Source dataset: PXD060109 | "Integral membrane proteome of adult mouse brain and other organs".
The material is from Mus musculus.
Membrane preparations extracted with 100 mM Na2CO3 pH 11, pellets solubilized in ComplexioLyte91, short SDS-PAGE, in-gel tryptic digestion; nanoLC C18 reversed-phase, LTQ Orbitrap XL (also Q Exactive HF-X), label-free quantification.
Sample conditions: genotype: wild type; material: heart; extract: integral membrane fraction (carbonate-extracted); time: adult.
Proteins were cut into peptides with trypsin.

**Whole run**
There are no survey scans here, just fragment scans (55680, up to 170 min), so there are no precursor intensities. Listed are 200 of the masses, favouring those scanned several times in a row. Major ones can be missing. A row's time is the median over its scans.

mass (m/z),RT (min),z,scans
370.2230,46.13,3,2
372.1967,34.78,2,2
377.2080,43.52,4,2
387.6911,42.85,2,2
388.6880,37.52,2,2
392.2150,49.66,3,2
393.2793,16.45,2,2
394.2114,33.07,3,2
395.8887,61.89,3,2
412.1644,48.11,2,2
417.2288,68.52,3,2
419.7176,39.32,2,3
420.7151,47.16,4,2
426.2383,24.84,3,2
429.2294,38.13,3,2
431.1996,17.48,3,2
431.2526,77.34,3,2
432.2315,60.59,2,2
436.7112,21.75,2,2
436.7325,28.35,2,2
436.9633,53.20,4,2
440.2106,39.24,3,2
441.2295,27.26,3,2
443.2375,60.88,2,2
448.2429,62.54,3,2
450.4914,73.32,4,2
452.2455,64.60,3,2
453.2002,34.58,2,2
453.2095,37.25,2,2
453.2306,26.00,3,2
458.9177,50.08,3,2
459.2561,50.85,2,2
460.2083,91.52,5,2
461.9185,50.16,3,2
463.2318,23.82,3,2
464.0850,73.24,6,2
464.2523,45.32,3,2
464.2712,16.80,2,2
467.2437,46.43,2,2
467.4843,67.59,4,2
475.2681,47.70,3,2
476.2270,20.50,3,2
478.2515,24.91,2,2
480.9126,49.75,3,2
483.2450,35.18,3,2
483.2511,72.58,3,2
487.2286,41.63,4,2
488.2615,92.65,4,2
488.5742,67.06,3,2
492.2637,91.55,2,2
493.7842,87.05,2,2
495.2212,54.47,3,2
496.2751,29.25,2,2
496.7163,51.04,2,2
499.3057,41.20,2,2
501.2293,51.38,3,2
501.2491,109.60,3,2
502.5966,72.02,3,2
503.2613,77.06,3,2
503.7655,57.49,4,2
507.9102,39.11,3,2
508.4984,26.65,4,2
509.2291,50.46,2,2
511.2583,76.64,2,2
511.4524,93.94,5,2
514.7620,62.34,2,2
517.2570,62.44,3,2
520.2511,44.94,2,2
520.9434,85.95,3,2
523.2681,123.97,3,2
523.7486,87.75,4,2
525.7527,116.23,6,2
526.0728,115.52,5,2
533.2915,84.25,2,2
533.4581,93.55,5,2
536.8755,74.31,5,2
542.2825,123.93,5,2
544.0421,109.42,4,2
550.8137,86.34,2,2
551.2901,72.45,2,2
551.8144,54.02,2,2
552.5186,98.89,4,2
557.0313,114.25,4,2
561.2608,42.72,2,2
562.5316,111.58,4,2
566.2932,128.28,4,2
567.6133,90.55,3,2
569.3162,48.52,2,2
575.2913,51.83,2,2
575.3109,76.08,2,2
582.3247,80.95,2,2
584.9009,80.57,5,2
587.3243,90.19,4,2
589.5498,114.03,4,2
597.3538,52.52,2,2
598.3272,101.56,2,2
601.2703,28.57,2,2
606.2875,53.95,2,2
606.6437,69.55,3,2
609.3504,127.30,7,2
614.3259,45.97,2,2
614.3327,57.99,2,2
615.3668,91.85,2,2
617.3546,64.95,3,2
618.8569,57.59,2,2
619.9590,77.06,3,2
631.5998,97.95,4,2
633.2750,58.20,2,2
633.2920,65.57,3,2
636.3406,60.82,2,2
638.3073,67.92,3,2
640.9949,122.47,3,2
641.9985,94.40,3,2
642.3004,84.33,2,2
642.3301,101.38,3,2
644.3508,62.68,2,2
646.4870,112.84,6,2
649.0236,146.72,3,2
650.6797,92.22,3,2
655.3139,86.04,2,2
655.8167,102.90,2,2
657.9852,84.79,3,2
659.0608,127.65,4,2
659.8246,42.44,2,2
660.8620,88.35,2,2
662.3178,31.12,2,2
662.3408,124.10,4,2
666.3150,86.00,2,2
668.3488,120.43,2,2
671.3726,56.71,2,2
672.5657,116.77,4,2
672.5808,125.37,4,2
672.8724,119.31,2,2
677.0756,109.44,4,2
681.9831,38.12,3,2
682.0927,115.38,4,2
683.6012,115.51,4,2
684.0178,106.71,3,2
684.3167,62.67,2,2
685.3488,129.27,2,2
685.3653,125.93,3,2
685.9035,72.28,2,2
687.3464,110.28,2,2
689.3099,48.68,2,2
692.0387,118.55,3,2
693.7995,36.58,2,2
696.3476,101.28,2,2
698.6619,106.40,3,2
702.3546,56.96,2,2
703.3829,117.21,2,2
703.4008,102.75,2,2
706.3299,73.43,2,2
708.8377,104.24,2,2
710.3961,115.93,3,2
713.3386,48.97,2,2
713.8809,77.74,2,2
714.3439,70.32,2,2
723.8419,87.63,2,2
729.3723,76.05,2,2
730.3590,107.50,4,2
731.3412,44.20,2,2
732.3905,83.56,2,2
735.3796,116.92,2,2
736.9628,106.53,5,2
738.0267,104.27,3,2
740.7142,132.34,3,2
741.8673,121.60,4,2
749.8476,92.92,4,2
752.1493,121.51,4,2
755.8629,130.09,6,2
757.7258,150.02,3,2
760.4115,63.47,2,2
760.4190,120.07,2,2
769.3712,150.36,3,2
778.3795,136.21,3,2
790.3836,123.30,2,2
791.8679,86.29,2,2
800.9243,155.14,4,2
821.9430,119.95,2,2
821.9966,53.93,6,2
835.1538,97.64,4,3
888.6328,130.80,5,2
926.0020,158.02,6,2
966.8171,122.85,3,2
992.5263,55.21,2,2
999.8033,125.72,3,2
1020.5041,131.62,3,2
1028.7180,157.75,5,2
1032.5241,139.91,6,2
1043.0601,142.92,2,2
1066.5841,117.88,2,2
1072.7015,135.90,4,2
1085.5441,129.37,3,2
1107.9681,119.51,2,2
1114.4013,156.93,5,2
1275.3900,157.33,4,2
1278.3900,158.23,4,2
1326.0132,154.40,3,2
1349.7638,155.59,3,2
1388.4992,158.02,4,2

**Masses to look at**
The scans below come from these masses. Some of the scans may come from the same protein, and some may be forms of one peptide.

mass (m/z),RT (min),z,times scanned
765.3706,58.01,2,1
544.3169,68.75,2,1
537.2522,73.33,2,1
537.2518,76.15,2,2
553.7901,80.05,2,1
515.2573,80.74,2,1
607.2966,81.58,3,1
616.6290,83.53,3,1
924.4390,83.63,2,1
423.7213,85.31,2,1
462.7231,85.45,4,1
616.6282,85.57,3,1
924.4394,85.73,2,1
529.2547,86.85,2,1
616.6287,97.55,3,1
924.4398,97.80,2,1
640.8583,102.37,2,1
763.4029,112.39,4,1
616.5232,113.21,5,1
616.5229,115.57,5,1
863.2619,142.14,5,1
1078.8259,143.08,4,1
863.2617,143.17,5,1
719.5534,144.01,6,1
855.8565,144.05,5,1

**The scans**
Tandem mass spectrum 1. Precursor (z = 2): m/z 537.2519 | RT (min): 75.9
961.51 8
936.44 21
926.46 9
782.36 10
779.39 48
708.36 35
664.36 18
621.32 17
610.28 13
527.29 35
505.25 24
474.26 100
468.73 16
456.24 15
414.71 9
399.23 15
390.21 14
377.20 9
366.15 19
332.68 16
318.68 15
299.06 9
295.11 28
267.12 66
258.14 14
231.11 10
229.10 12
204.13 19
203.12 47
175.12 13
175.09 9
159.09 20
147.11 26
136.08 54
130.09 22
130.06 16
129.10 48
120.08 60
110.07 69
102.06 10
Marked peaks: {"120.08": "imm F", "129.10": "y1-H2O", "130.09": "y1-NH3", "147.11": "y1", "231.11": "b2-CH4SO", "258.14": "y2-H2O", "267.12": "a2", "295.11": "b2", "366.15": "b3", "377.20": "y3", "474.26": "y4", "505.25": "parent-CH4SO++", "621.32": "y5", "708.36": "y6", "779.39": "y7", "926.46": "y8"}
Putative IDs:
* M[Oxidation]FASFPTT[Formyl]K	fair, 70%
* M[Oxidation]FASFPT[Formyl]TK	speculative, 20%

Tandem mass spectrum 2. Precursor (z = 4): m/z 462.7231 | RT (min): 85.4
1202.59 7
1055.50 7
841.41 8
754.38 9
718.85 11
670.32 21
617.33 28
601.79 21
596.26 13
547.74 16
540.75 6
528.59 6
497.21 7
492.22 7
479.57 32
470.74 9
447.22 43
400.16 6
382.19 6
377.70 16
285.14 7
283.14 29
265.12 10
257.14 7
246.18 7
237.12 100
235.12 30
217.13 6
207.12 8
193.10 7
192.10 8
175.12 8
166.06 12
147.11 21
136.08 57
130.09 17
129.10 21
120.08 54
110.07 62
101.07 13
Marked peaks: {"101.07": "imm Q", "110.07": "imm H", "120.08": "imm F", "129.10": "y1-H2O", "130.09": "y1-NH3", "136.08": "imm Y", "147.11": "y1", "207.12": "PH-CO internal", "235.12": "PH internal", "237.12": "a2", "246.18": "y2", "257.14": "HF-CO internal", "265.12": "b2", "285.14": "HF internal", "377.70": "y7++", "400.16": "HFD internal", "447.22": "y12+++", "470.74": "y9++", "479.57": "y13+++", "492.22": "b13+++", "497.21": "PHFD internal", "528.59": "y14+++", "601.79": "y11++", "617.33": "y6", "670.32": "y12++", "718.85": "y13++", "754.38": "y7", "841.41": "y8", "1055.50": "y10", "1202.59": "y11"}
Putative IDs:
* TYFPHFDVSHGS[Formyl]AQVK	good, 85%
* something unlisted	speculative, 15%

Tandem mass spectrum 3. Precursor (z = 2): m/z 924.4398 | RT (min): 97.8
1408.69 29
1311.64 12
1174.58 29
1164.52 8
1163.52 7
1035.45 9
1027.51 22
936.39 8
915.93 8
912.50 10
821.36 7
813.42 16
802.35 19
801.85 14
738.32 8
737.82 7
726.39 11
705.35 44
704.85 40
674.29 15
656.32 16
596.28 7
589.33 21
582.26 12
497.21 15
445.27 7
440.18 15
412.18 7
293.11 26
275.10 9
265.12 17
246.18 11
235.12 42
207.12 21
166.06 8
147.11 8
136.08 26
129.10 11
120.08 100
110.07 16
Marked peaks: {"110.07": "imm H", "120.08": "imm F", "129.10": "y1-H2O", "136.08": "imm Y", "147.11": "y1", "207.12": "PH-CO internal", "235.12": "PH internal", "246.18": "y2", "265.12": "a2", "275.10": "b2-H2O", "293.11": "b2", "412.18": "a3", "440.18": "b3", "445.27": "y4", "497.21": "PHFD internal", "589.33": "y6", "596.28": "PHFDV internal", "656.32": "y12++", "674.29": "b5", "704.85": "y13++", "705.35": "y13++ 13C", "726.39": "y7", "737.82": "b13++", "738.32": "b13++ 13C", "801.85": "b14++", "802.35": "b14++ 13C", "813.42": "y8", "821.36": "b6", "912.50": "y9", "915.93": "parent-NH3++", "936.39": "b7", "1027.51": "y10", "1035.45": "b8", "1174.58": "y11", "1311.64": "y12", "1408.69": "y13"}
Putative IDs:
* [Formyl]-TYFPHFDVSHGSAQVK	fair, 80%
* T[Formyl]YFPHFDVSHGSAQVK	speculative, 10%

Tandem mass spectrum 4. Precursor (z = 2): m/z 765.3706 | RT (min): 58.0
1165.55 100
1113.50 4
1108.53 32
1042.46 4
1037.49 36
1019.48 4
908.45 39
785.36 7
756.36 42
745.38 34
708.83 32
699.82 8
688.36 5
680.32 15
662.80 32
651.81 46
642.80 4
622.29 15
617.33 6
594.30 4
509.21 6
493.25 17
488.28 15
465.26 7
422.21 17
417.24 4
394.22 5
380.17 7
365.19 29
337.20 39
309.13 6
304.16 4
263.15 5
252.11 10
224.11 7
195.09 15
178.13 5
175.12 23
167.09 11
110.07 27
Marked peaks: {"110.07": "imm H", "167.09": "GH-CO internal", "175.12": "y1", "195.09": "GH internal", "252.11": "GGH internal", "304.16": "y2", "309.13": "GGHG internal", "337.20": "a4", "365.19": "b4", "394.22": "a5", "417.24": "y3", "422.21": "b5", "465.26": "a6", "488.28": "y4", "493.25": "b6", "594.30": "a7", "617.33": "y5", "622.29": "b7", "642.80": "y12-H2O++", "651.81": "y12++", "680.32": "y13++", "688.36": "y6", "699.82": "y14-H2O++", "708.83": "y14++", "745.38": "y7", "756.36": "parent-H2O++", "785.36": "b8", "908.45": "y8", "1019.48": "y9-H2O", "1037.49": "y9", "1042.46": "b11", "1108.53": "y10", "1113.50": "b12", "1165.55": "y11"}
Putative IDs:
* IGGHGAEYGAEALER	firm, 99%

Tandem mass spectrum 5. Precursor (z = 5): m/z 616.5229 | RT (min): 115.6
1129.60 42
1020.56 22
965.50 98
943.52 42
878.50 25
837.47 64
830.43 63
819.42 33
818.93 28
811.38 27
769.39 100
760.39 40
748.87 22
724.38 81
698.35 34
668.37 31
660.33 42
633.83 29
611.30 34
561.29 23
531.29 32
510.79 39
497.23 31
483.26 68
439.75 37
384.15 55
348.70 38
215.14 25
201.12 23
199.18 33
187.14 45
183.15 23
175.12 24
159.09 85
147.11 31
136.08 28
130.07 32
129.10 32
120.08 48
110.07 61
Marked peaks: {"110.07": "imm H", "120.08": "imm F", "129.10": "y1-H2O", "147.11": "y1", "199.18": "a2", "483.26": "y9++", "561.29": "y5", "611.30": "b5", "698.35": "y6", "724.38": "b6", "748.87": "y14++", "837.47": "b7", "965.50": "y9"}
Putative IDs:
* LLSHC[Carbamidomethyl]LLVTLASHHPADFTPAVHAS[Formyl]LDK	speculative, 35%
* something unlisted	fair, 65%

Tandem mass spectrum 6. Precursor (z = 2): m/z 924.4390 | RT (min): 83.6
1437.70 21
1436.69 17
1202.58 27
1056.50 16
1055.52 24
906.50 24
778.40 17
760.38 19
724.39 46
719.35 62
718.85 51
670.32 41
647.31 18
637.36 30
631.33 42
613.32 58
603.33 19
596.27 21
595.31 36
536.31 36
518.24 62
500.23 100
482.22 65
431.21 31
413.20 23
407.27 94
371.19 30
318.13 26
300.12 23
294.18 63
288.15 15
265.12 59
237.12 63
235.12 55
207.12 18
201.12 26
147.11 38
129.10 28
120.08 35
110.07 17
Marked peaks: {"110.07": "imm H", "120.08": "imm F", "129.10": "y1-H2O", "147.11": "y1", "237.12": "a2", "265.12": "b2", "670.32": "y12++", "718.85": "y13++", "719.35": "y13++ 13C", "1055.52": "y10", "1202.58": "y11", "1436.69": "y13", "1437.70": "y13 13C"}
Putative IDs:
* TYFPHFDVS[Formyl]HGSAQVK	speculative, 20%
* TYFPHFDVSHGS[Formyl]AQVK	speculative, 20%
* something unlisted	tentative, 60%

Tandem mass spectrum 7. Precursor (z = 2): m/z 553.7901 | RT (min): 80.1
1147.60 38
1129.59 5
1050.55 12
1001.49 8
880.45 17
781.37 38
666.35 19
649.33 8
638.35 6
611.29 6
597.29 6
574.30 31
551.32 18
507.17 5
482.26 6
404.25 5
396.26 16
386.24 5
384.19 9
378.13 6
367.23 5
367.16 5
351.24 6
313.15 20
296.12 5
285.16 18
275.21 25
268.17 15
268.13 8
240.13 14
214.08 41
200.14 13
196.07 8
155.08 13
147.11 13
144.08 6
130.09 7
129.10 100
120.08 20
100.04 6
Marked peaks: -
Putative IDs: no reliable match

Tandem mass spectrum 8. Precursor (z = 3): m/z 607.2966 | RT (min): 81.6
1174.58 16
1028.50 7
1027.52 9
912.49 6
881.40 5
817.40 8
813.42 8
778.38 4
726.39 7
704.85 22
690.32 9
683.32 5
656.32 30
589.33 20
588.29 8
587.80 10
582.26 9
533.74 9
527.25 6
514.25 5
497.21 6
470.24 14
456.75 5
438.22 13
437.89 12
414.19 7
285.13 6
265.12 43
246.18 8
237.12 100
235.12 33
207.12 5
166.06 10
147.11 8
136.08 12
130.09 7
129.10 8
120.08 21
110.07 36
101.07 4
Against scan 2, the neutral mass is about 28.00 Da lighter. Shared peaks include scan 2's b2, y1 and y2. Moved by the same mass, divided by the ion's charge: that scan's y6 to 589.33, y7 to 726.39, y8 to 813.42, y9++ to 456.75, y10 to 1027.52.
Marked peaks: {"101.07": "imm Q", "110.07": "imm H", "120.08": "imm F", "129.10": "y1-H2O", "130.09": "y1-NH3", "136.08": "imm Y", "147.11": "y1", "207.12": "PH-CO internal", "235.12": "PH internal", "237.12": "a2", "246.18": "y2", "265.12": "b2", "285.13": "HF internal", "456.75": "y9++", "470.24": "y13+++", "497.21": "PHFD internal", "514.25": "y10++", "587.80": "y11++", "589.33": "y6", "656.32": "y12++", "683.32": "PHFDVS internal", "704.85": "y13++", "726.39": "y7", "778.38": "y14++", "813.42": "y8", "912.49": "y9", "1027.52": "y10", "1174.58": "y11"}
Putative IDs:
* TYFPHFDVSHGSAQVK	firm, 99%

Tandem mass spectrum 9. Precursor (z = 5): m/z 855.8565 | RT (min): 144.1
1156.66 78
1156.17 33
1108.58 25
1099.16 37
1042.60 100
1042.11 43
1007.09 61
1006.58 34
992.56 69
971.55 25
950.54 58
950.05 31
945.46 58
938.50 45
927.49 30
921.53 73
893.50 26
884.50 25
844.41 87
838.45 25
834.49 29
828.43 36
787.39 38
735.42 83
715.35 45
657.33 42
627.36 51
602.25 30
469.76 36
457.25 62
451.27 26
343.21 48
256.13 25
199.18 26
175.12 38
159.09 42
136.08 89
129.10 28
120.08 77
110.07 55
Marked peaks: {"110.07": "imm H", "120.08": "imm F", "129.10": "y1-H2O", "159.09": "y3-H2O++", "199.18": "a2", "451.27": "b4", "602.25": "b5", "715.35": "b6", "735.42": "y7", "828.43": "b7", "834.49": "y8", "921.53": "y9", "927.49": "b8", "992.56": "y10"}
Putative IDs:
* LLSHC[Trioxidation]LLVTLASHHPADFTPAVHASLDKFLASVSTVLTSK	speculative, 20%
* LLSHC[Trioxidation]LLVTLASHHPADFTPAVHASLDKFIASVSTVLTSK	speculative, 20%
* something unlisted	tentative, 60%

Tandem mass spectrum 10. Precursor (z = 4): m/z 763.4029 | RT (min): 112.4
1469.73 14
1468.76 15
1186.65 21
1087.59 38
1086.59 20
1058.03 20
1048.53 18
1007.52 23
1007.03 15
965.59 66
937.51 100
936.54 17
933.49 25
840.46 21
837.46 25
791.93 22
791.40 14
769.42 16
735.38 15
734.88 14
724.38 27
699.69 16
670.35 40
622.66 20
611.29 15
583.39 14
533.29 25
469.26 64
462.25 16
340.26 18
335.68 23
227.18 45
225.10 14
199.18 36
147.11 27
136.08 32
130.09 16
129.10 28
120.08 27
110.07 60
Marked peaks: {"110.07": "imm H", "120.08": "imm F", "129.10": "y1-H2O", "130.09": "y1-NH3", "147.11": "y1", "199.18": "a2", "225.10": "SH internal", "227.18": "b2", "335.68": "y6++", "462.25": "y4", "469.26": "y9++", "533.29": "y5", "611.29": "b5", "622.66": "b17+++", "670.35": "y6", "724.38": "b6", "734.88": "y14++", "735.38": "y14++ 13C", "769.42": "y7", "791.93": "b14++", "837.46": "b7", "840.46": "y8", "933.49": "b17++", "936.54": "b8", "937.51": "y9", "1007.03": "b18++", "1007.52": "y19++", "1048.53": "b19-H2O++", "1058.03": "y20++", "1468.76": "y14"}
Putative IDs:
* LLSHC[Carbamidomethyl]LLVTLASHHPADFTPAVHASLDK	firm, 99%

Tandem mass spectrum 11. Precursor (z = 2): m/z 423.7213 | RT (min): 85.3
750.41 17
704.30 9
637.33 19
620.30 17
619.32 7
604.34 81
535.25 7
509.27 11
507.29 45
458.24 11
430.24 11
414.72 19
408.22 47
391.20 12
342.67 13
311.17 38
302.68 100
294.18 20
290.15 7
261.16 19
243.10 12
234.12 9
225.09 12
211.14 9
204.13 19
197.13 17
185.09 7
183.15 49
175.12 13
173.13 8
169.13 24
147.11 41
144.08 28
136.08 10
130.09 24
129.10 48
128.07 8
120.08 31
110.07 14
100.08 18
Marked peaks: {"100.08": "a1", "120.08": "imm F", "128.07": "b1", "129.10": "y1-H2O", "130.09": "y1-NH3", "147.11": "y1", "169.13": "PV-CO internal", "197.13": "PV internal", "225.09": "b2-H2O", "243.10": "b2", "294.18": "y2", "302.68": "y5++", "311.17": "PVN internal", "391.20": "y3-NH3", "408.22": "y3", "414.72": "parent-H2O++", "458.24": "PVNF internal", "507.29": "y4", "535.25": "b5-H2O", "604.34": "y5"}
Putative IDs:
* [Formyl]-VDPVNFK	good, 85%
* something unlisted	speculative, 15%

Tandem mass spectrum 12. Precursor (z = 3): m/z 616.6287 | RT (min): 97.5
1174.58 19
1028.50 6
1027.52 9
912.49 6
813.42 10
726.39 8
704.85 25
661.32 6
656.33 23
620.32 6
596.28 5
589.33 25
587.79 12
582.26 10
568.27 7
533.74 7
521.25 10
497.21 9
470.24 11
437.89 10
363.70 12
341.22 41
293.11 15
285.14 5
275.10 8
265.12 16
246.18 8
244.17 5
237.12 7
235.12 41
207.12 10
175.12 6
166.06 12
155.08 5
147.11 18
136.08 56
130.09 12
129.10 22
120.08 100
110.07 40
Compared with scan 8, this peptide measures about 28.00 Da heavier. The peaks in common include scan 8's y8, y9, y10, y11, y11++, y12++, y13++ and y13+++. Shifted by that mass: that scan's b2 to 293.11.
Marked peaks: {"110.07": "imm H", "120.08": "imm F", "129.10": "y1-H2O", "130.09": "y1-NH3", "136.08": "imm Y", "147.11": "y1", "207.12": "PH-CO internal", "235.12": "PH internal", "246.18": "y2", "265.12": "a2", "275.10": "b2-H2O", "285.14": "HF internal", "293.11": "b2", "363.70": "y7++", "470.24": "y13+++", "497.21": "PHFD internal", "587.79": "y11++", "589.33": "y6", "656.33": "y12++", "704.85": "y13++", "726.39": "y7", "813.42": "y8", "912.49": "y9", "1027.52": "y10", "1174.58": "y11"}
Putative IDs:
* [Formyl]-TYFPHFDVSHGSAQVK	fair, 75%
* T[Formyl]YFPHFDVSHGSAQVK	speculative, 10%

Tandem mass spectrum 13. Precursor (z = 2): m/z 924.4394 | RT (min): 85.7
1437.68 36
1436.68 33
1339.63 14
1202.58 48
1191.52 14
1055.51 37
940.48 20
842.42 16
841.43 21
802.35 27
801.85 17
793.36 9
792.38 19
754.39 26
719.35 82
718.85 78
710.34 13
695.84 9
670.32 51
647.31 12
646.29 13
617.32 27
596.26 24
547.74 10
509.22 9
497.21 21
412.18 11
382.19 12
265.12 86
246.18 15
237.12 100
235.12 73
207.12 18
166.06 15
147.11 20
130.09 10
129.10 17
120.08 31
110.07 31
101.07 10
The same neutral mass as scan 2, at another charge and at about the same time. Shared peaks include scan 2's y1, y2, y6, y7, y10, y11, y12++ and y13++.
Marked peaks: {"101.07": "imm Q", "110.07": "imm H", "120.08": "imm F", "129.10": "y1-H2O", "130.09": "y1-NH3", "147.11": "y1", "207.12": "PH-CO internal", "235.12": "PH internal", "237.12": "a2", "246.18": "y2", "265.12": "b2", "382.19": "FPH internal", "412.18": "b3", "497.21": "PHFD internal", "547.74": "b9++", "617.32": "y6", "646.29": "b5", "670.32": "y12++", "710.34": "y13-NH3++", "718.85": "y13++", "719.35": "y13++ 13C", "754.39": "y7", "792.38": "y14++", "793.36": "b6", "801.85": "b14++", "802.35": "b14++ 13C", "940.48": "y9", "1055.51": "y10", "1202.58": "y11", "1339.63": "y12", "1436.68": "y13", "1437.68": "y13 13C"}
Putative IDs:
* TYFPHFDVSHGS[Formyl]AQVK	good, 85%
* something unlisted	speculative, 15%

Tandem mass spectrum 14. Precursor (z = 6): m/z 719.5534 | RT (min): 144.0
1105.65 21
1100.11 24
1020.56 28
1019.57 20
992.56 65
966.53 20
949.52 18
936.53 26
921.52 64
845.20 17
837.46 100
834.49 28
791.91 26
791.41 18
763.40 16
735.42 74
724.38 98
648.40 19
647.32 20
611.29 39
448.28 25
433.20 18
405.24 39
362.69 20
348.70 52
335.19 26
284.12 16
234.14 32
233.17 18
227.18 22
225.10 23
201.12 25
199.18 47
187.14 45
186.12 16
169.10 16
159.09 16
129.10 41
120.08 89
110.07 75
Marked peaks: {"110.07": "imm H", "120.08": "imm F", "129.10": "y1-H2O", "169.10": "PA internal", "199.18": "a2", "201.12": "LS internal", "225.10": "SH internal", "227.18": "b2", "234.14": "y2", "284.12": "PAD internal", "335.19": "y3", "362.69": "b6++", "433.20": "ASHH internal", "448.28": "y4", "611.29": "b5", "724.38": "b6", "735.42": "y7", "834.49": "y8", "837.46": "b7", "921.52": "y9", "936.53": "b8", "966.53": "y18++", "992.56": "y10", "1019.57": "b9-H2O", "1100.11": "y21++", "1105.65": "y11"}
Putative IDs:
* LLSHC[Carbamidomethyl]LLVTLASHHPADFTPAVHAS[Formyl]LDKFLASVSTVLTSK	speculative, 15%
* LLSHC[Carbamidomethyl]LLVTLASHHPADFTPAVHAS[Formyl]LDKFIASVSTVLTSK	speculative, 15%
* something unlisted	fair, 70%

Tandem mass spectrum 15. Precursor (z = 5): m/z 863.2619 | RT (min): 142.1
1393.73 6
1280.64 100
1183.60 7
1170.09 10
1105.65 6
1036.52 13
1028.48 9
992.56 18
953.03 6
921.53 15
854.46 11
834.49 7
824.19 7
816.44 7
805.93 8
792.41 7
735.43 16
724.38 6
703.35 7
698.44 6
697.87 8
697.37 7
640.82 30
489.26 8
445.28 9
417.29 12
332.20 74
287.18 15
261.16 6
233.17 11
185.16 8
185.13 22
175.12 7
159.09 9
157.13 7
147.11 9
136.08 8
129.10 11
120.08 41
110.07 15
Marked peaks: {"110.07": "imm H", "120.08": "imm F", "129.10": "y1-H2O", "147.11": "y1", "332.20": "FLA internal", "724.38": "b6", "735.43": "y7", "805.93": "b14++", "834.49": "y8", "854.46": "b15++", "921.53": "y9", "992.56": "y10", "1105.65": "y11"}
Putative IDs:
* LLSHC[Carbamidomethyl]LLVTLAS[Formyl]HHPADFTPAVHASLDKFLASVSTVLTSK	speculative, 15%
* LLSHC[Carbamidomethyl]LLVT[Formyl]LASHHPADFTPAVHASLDKFLASVSTVLTSK	speculative, 10%
* something unlisted	fair, 75%

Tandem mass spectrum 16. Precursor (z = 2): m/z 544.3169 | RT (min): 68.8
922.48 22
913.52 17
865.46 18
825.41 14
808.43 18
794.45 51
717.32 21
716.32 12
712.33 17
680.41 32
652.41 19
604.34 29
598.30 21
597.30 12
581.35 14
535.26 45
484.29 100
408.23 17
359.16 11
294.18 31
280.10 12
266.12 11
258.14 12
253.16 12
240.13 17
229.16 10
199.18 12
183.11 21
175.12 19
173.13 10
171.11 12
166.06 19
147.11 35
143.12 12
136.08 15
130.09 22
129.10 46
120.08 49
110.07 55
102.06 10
Compared with scan 11, this peptide measures about 241.19 Da heavier. Recurring here: scan 11's y1, y2, y3 and y5. Moved by the same mass: that scan's b2 to 484.29 (b4 here).
Marked peaks: {"120.08": "imm F", "129.10": "y1-H2O", "130.09": "y1-NH3", "147.11": "y1", "253.16": "b2-NH3", "294.18": "y2", "408.23": "y3", "484.29": "b4", "604.34": "y5", "652.41": "a6", "680.41": "b6", "794.45": "b7"}
Putative IDs:
* LRVDPVNFK	firm, 99%

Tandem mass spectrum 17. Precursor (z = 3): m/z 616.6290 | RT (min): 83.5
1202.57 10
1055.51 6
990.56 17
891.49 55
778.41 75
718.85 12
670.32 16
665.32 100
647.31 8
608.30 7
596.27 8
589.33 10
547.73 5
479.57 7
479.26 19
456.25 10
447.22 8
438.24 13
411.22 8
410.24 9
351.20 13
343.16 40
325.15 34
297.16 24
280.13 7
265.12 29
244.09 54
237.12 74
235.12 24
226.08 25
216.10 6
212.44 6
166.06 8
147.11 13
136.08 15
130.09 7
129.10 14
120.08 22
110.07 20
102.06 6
Marked peaks: {"110.07": "imm H", "120.08": "imm F", "129.10": "y1-H2O", "130.09": "y1-NH3", "136.08": "imm Y", "147.11": "y1", "216.10": "GSA internal", "237.12": "a2", "265.12": "b2", "479.57": "y13+++", "589.33": "y6", "670.32": "y12++", "718.85": "y13++", "1055.51": "y10", "1202.57": "y11"}
Putative IDs:
* TYFPHFDVS[Formyl]HGSAQVK	speculative, 35%
* something unlisted	fair, 65%

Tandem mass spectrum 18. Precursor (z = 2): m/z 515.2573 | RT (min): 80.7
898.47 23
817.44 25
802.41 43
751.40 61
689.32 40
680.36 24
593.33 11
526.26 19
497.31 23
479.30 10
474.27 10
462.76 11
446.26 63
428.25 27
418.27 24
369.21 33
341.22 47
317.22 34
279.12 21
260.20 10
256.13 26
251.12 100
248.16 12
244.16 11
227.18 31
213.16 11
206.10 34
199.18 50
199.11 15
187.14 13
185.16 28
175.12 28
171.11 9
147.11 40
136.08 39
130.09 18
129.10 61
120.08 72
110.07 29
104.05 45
Marked peaks: {"104.05": "imm M", "120.08": "imm F", "129.10": "y1-H2O", "130.09": "y1-NH3", "147.11": "y1", "171.11": "PT-CO internal", "199.11": "PT internal", "248.16": "y2", "251.12": "a2", "279.12": "b2", "428.25": "y4-H2O", "446.26": "y4", "593.33": "y5", "680.36": "y6", "751.40": "y7", "898.47": "y8"}
Putative IDs:
* MFASFPTTK	firm, 99%

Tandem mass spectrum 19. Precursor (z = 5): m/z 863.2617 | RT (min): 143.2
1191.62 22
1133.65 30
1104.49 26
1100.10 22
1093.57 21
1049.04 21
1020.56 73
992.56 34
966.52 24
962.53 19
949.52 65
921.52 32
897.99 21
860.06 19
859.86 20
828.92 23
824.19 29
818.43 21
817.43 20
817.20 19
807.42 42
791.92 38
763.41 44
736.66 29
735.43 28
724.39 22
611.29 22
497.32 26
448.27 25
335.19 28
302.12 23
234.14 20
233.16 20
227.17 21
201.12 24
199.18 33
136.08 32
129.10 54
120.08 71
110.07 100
Marked peaks: {"110.07": "imm H", "120.08": "imm F", "129.10": "y1-H2O", "199.18": "a2", "201.12": "LS internal", "227.17": "b2", "234.14": "y2", "335.19": "y3", "448.27": "y4", "611.29": "b5", "763.41": "y7", "791.92": "b14++", "859.86": "parent-NH3^5", "860.06": "parent-NH3^5 13C", "897.99": "y17++", "949.52": "y9", "966.52": "y18++", "1020.56": "y10", "1100.10": "y21++", "1133.65": "y11"}
Putative IDs:
* LLSHC[Carbamidomethyl]LLVTLASHHPADFTPAVHASLDKFLASVS[Formyl]TVLTSK	speculative, 15%
* LLSHC[Carbamidomethyl]LLVTLASHHPADFTPAVHASLDKFLASVST[Formyl]VLTSK	speculative, 10%
* LLSHC[Carbamidomethyl]LLVTLASHHPADFTPAVHASLDKFLAS[Formyl]VSTVLTSK	speculative, 5%
* LLSHC[Carbamidomethyl]LLVTLASHHPADFTPAVHASLDKFIAS[Formyl]VSTVLTSK	speculative, 5%
* something unlisted	fair, 65%

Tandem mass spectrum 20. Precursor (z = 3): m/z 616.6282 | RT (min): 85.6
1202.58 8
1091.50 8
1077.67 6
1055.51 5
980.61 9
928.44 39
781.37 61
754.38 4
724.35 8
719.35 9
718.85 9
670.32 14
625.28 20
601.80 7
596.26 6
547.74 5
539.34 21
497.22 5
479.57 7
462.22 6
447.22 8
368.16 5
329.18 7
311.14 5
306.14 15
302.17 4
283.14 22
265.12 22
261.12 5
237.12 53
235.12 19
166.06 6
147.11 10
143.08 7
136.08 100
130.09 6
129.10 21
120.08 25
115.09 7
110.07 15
Marked peaks: {"110.07": "imm H", "120.08": "imm F", "129.10": "y1-H2O", "130.09": "y1-NH3", "136.08": "imm Y", "147.11": "y1", "235.12": "PH internal", "237.12": "a2", "265.12": "b2", "283.14": "YF-CO internal", "311.14": "YF internal", "479.57": "y13+++", "497.22": "PHFD internal", "601.80": "y11++", "670.32": "y12++", "718.85": "y13++", "719.35": "y13++ 13C", "754.38": "y7", "1055.51": "y10", "1202.58": "y11"}
Putative IDs:
* TYFPHFDVSHGS[Formyl]AQVK	speculative, 35%
* something unlisted	fair, 65%

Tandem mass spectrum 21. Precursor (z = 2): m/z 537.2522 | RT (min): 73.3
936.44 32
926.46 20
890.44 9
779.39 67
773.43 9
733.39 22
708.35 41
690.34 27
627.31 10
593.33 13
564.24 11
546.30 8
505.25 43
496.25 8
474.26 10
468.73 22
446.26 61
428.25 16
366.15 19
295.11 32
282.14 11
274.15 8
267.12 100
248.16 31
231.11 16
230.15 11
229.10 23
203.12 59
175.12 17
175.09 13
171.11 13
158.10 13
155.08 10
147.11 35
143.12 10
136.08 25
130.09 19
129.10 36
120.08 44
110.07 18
Compared with scan 18, the neutral mass is about 43.99 Da heavier. Recurring here: scan 18's y1, y2, y4 and y5.
Marked peaks: {"120.08": "imm F", "129.10": "y1-H2O", "130.09": "y1-NH3", "147.11": "y1", "230.15": "y2-H2O", "231.11": "b2-CH4SO", "248.16": "y2", "267.12": "a2", "295.11": "b2", "366.15": "b3", "428.25": "y4-H2O", "446.26": "y4", "505.25": "parent-CH4SO++", "593.33": "y5", "690.34": "y6-H2O", "708.35": "y6", "779.39": "y7", "926.46": "y8"}
Putative IDs:
* M[Oxidation]FAS[Formyl]FPTTK	good, 90%

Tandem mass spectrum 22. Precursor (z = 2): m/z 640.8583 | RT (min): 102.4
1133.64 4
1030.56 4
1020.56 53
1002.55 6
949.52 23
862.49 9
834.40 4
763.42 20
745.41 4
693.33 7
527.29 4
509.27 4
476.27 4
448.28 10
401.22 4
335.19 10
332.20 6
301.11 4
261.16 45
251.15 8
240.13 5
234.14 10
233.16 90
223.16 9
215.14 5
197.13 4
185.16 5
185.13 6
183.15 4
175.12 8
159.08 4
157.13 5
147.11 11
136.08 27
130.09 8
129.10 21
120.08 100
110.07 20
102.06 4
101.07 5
Marked peaks: {"120.08": "imm F", "129.10": "y1-H2O", "130.09": "y1-NH3", "147.11": "y1", "157.13": "LA-CO internal", "159.08": "AS internal", "185.13": "LA internal", "197.13": "LT-H2O internal", "215.14": "LT internal", "233.16": "a2", "234.14": "y2", "261.16": "b2", "332.20": "b3", "335.19": "y3", "401.22": "b4-H2O", "448.28": "y4", "745.41": "y7-H2O", "763.42": "y7", "862.49": "y8", "949.52": "y9", "1002.55": "y10-H2O", "1020.56": "y10", "1133.64": "y11"}
Putative IDs:
* FLASVS[Formyl]TVLTSK	tentative, 40%
* FLASVST[Formyl]VLTSK	speculative, 25%
* FIASVST[Formyl]VLTSK	speculative, 25%

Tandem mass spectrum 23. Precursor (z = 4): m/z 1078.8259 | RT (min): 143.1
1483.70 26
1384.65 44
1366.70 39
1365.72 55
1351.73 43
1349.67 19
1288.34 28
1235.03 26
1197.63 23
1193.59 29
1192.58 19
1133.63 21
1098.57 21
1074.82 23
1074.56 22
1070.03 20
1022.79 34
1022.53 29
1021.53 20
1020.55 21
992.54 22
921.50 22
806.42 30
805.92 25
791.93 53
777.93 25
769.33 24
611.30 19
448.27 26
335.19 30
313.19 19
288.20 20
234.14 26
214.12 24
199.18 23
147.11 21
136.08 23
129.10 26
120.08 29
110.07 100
Marked peaks: {"110.07": "imm H", "120.08": "imm F", "129.10": "y1-H2O", "147.11": "y1", "199.18": "a2", "234.14": "y2", "335.19": "y3", "448.27": "y4", "611.30": "b5", "791.93": "b14++", "1020.55": "y10", "1074.56": "parent-NH3++++", "1133.63": "y11", "1365.72": "y26++"}
Putative IDs:
* LLSHC[Carbamidomethyl]LLVTLASHHPADFTPAVHASLDKFLASVS[Formyl]TVLTSK	speculative, 10%
* LLSHC[Carbamidomethyl]LLVTLASHHPADFTPAVHASLDKFIASVS[Formyl]TVLTSK	speculative, 10%
* LLSHC[Carbamidomethyl]LLVTLASHHPADFTPAVHASLDKFLAS[Formyl]VSTVLTSK	speculative, 10%
* LLSHC[Carbamidomethyl]LLVTLASHHPADFTPAVHASLDKFLASVST[Formyl]VLTSK	speculative, 5%
* something unlisted	fair, 65%

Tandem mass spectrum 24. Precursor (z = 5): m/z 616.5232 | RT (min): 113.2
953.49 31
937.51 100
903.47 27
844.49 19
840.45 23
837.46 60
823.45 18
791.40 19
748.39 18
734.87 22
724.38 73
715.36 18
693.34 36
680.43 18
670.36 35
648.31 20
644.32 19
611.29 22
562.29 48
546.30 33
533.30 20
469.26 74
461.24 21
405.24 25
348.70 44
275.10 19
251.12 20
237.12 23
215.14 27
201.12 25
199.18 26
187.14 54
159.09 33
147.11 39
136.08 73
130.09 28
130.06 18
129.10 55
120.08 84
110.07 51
Marked peaks: {"110.07": "imm H", "120.08": "imm F", "129.10": "y1-H2O", "130.09": "y1-NH3", "147.11": "y1", "187.14": "TL-CO internal", "199.18": "a2", "201.12": "LS internal", "215.14": "TL internal", "469.26": "y9++", "533.30": "y5", "611.29": "b5", "670.36": "y6", "724.38": "b6", "734.87": "y14++", "823.45": "y23+++", "837.46": "b7", "840.45": "y8", "937.51": "y9"}
Putative IDs:
* LLSHC[Carbamidomethyl]LLVTLAS[Formyl]HHPADFTPAVHASLDK	speculative, 25%
* LLSHC[Carbamidomethyl]LLVT[Formyl]LASHHPADFTPAVHASLDK	speculative, 15%
* something unlisted	tentative, 60%

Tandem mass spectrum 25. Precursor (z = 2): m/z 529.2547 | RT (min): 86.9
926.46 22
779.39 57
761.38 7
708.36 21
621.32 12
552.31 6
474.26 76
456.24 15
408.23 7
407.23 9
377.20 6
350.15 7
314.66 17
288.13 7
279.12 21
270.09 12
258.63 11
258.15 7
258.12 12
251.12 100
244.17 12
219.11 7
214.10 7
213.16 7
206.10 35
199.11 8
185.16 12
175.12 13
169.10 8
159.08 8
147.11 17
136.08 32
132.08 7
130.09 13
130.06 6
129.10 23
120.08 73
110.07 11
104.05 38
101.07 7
Compared with scan 21, this peptide measures about 16.00 Da lighter. The peaks in common include scan 21's y1, y6, y7 and y8. Shifted by that mass: scan 21's b2 to 279.12, b3 to 350.15.
Marked peaks: {"104.05": "imm M", "120.08": "imm F", "129.10": "y1-H2O", "130.09": "y1-NH3", "147.11": "y1", "159.08": "AS internal", "199.11": "PT internal", "219.11": "FA internal", "251.12": "a2", "258.15": "y2-H2O", "279.12": "b2", "350.15": "b3", "377.20": "y3", "456.24": "y4-H2O", "474.26": "y4", "621.32": "y5", "708.36": "y6", "761.38": "y7-H2O", "779.39": "y7", "926.46": "y8"}
Putative IDs:
* MFASFPTT[Formyl]K	fair, 70%
* MFASFPT[Formyl]TK	speculative, 20%

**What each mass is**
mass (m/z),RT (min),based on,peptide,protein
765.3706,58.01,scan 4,IGGHGAEYGAEALER,Hba (or a close relative)
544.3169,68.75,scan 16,LRVDPVNFK,Hba (or a close relative)
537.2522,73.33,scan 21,M[Oxidation]FAS[Formyl]FPTTK,Hba (or a close relative)
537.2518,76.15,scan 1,M[Oxidation]FASFPTT[Formyl]K (site uncertain),Hba (or a close relative)
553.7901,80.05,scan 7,unknown,-
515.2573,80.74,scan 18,MFASFPTTK,Hba (or a close relative)
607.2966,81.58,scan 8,TYFPHFDVSHGSAQVK,Hba (or a close relative)
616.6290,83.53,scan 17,TYFPHFDVS[Formyl]HGSAQVK (only a guess),"Hba (or a close relative), if the peptide is right"
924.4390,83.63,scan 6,TYFPHFDVS[Formyl]HGSAQVK (only a guess),"Hba (or a close relative), if the peptide is right"
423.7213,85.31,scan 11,[Formyl]-VDPVNFK,Hba (or a close relative)
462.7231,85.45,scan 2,TYFPHFDVSHGS[Formyl]AQVK,Hba (or a close relative)
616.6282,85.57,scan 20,TYFPHFDVSHGS[Formyl]AQVK (only a guess),"Hba (or a close relative), if the peptide is right"
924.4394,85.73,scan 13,TYFPHFDVSHGS[Formyl]AQVK,Hba (or a close relative)
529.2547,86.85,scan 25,MFASFPTT[Formyl]K (site uncertain),Hba (or a close relative)
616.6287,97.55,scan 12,[Formyl]-TYFPHFDVSHGSAQVK (site uncertain),Hba (or a close relative)
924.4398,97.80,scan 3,[Formyl]-TYFPHFDVSHGSAQVK (site uncertain),Hba (or a close relative)
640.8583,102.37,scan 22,FLASVS[Formyl]TVLTSK (site uncertain),Hba (or a close relative)
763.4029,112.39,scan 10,LLSHC[Carbamidomethyl]LLVTLASHHPADFTPAVHASLDK,Hba (or a close relative)
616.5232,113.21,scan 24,LLSHC[Carbamidomethyl]LLVTLAS[Formyl]HHPADFTPAVHASLDK (only a guess),"Hba (or a close relative), if the peptide is right"
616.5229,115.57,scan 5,LLSHC[Carbamidomethyl]LLVTLASHHPADFTPAVHAS[Formyl]LDK (only a guess),"Hba (or a close relative), if the peptide is right"
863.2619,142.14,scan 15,LLSHC[Carbamidomethyl]LLVTLAS[Formyl]HHPADFTPAVHASLDKFLASVSTVLTSK (only a guess),"Hba (or a close relative), if the peptide is right"
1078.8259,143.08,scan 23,LLSHC[Carbamidomethyl]LLVTLASHHPADFTPAVHASLDKFLASVS[Formyl]TVLTSK (only a guess),"Hba (or a close relative), if the peptide is right"
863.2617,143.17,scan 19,LLSHC[Carbamidomethyl]LLVTLASHHPADFTPAVHASLDKFLASVS[Formyl]TVLTSK (only a guess),"Hba (or a close relative), if the peptide is right"
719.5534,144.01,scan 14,LLSHC[Carbamidomethyl]LLVTLASHHPADFTPAVHAS[Formyl]LDKFLASVSTVLTSK (only a guess),"Hba (or a close relative), if the peptide is right"
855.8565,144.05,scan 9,LLSHC[Trioxidation]LLVTLASHHPADFTPAVHASLDKFLASVSTVLTSK (only a guess),"Hba (or a close relative), if the peptide is right"

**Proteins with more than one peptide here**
- Scans 1, 2, 3, 4, 8, 10, 11, 12, 13, 16, 18, 21, 22 and 25: 7 peptides of Hemoglobin subunit alpha (Hba, P01942). These scans cover residues 18-57 and 92-140 of its 142 residues. 2 of the peptides could also come from a close relative. Scans 5, 6, 9, 14, 15, 17, 19, 20, 23 and 24 may belong here too.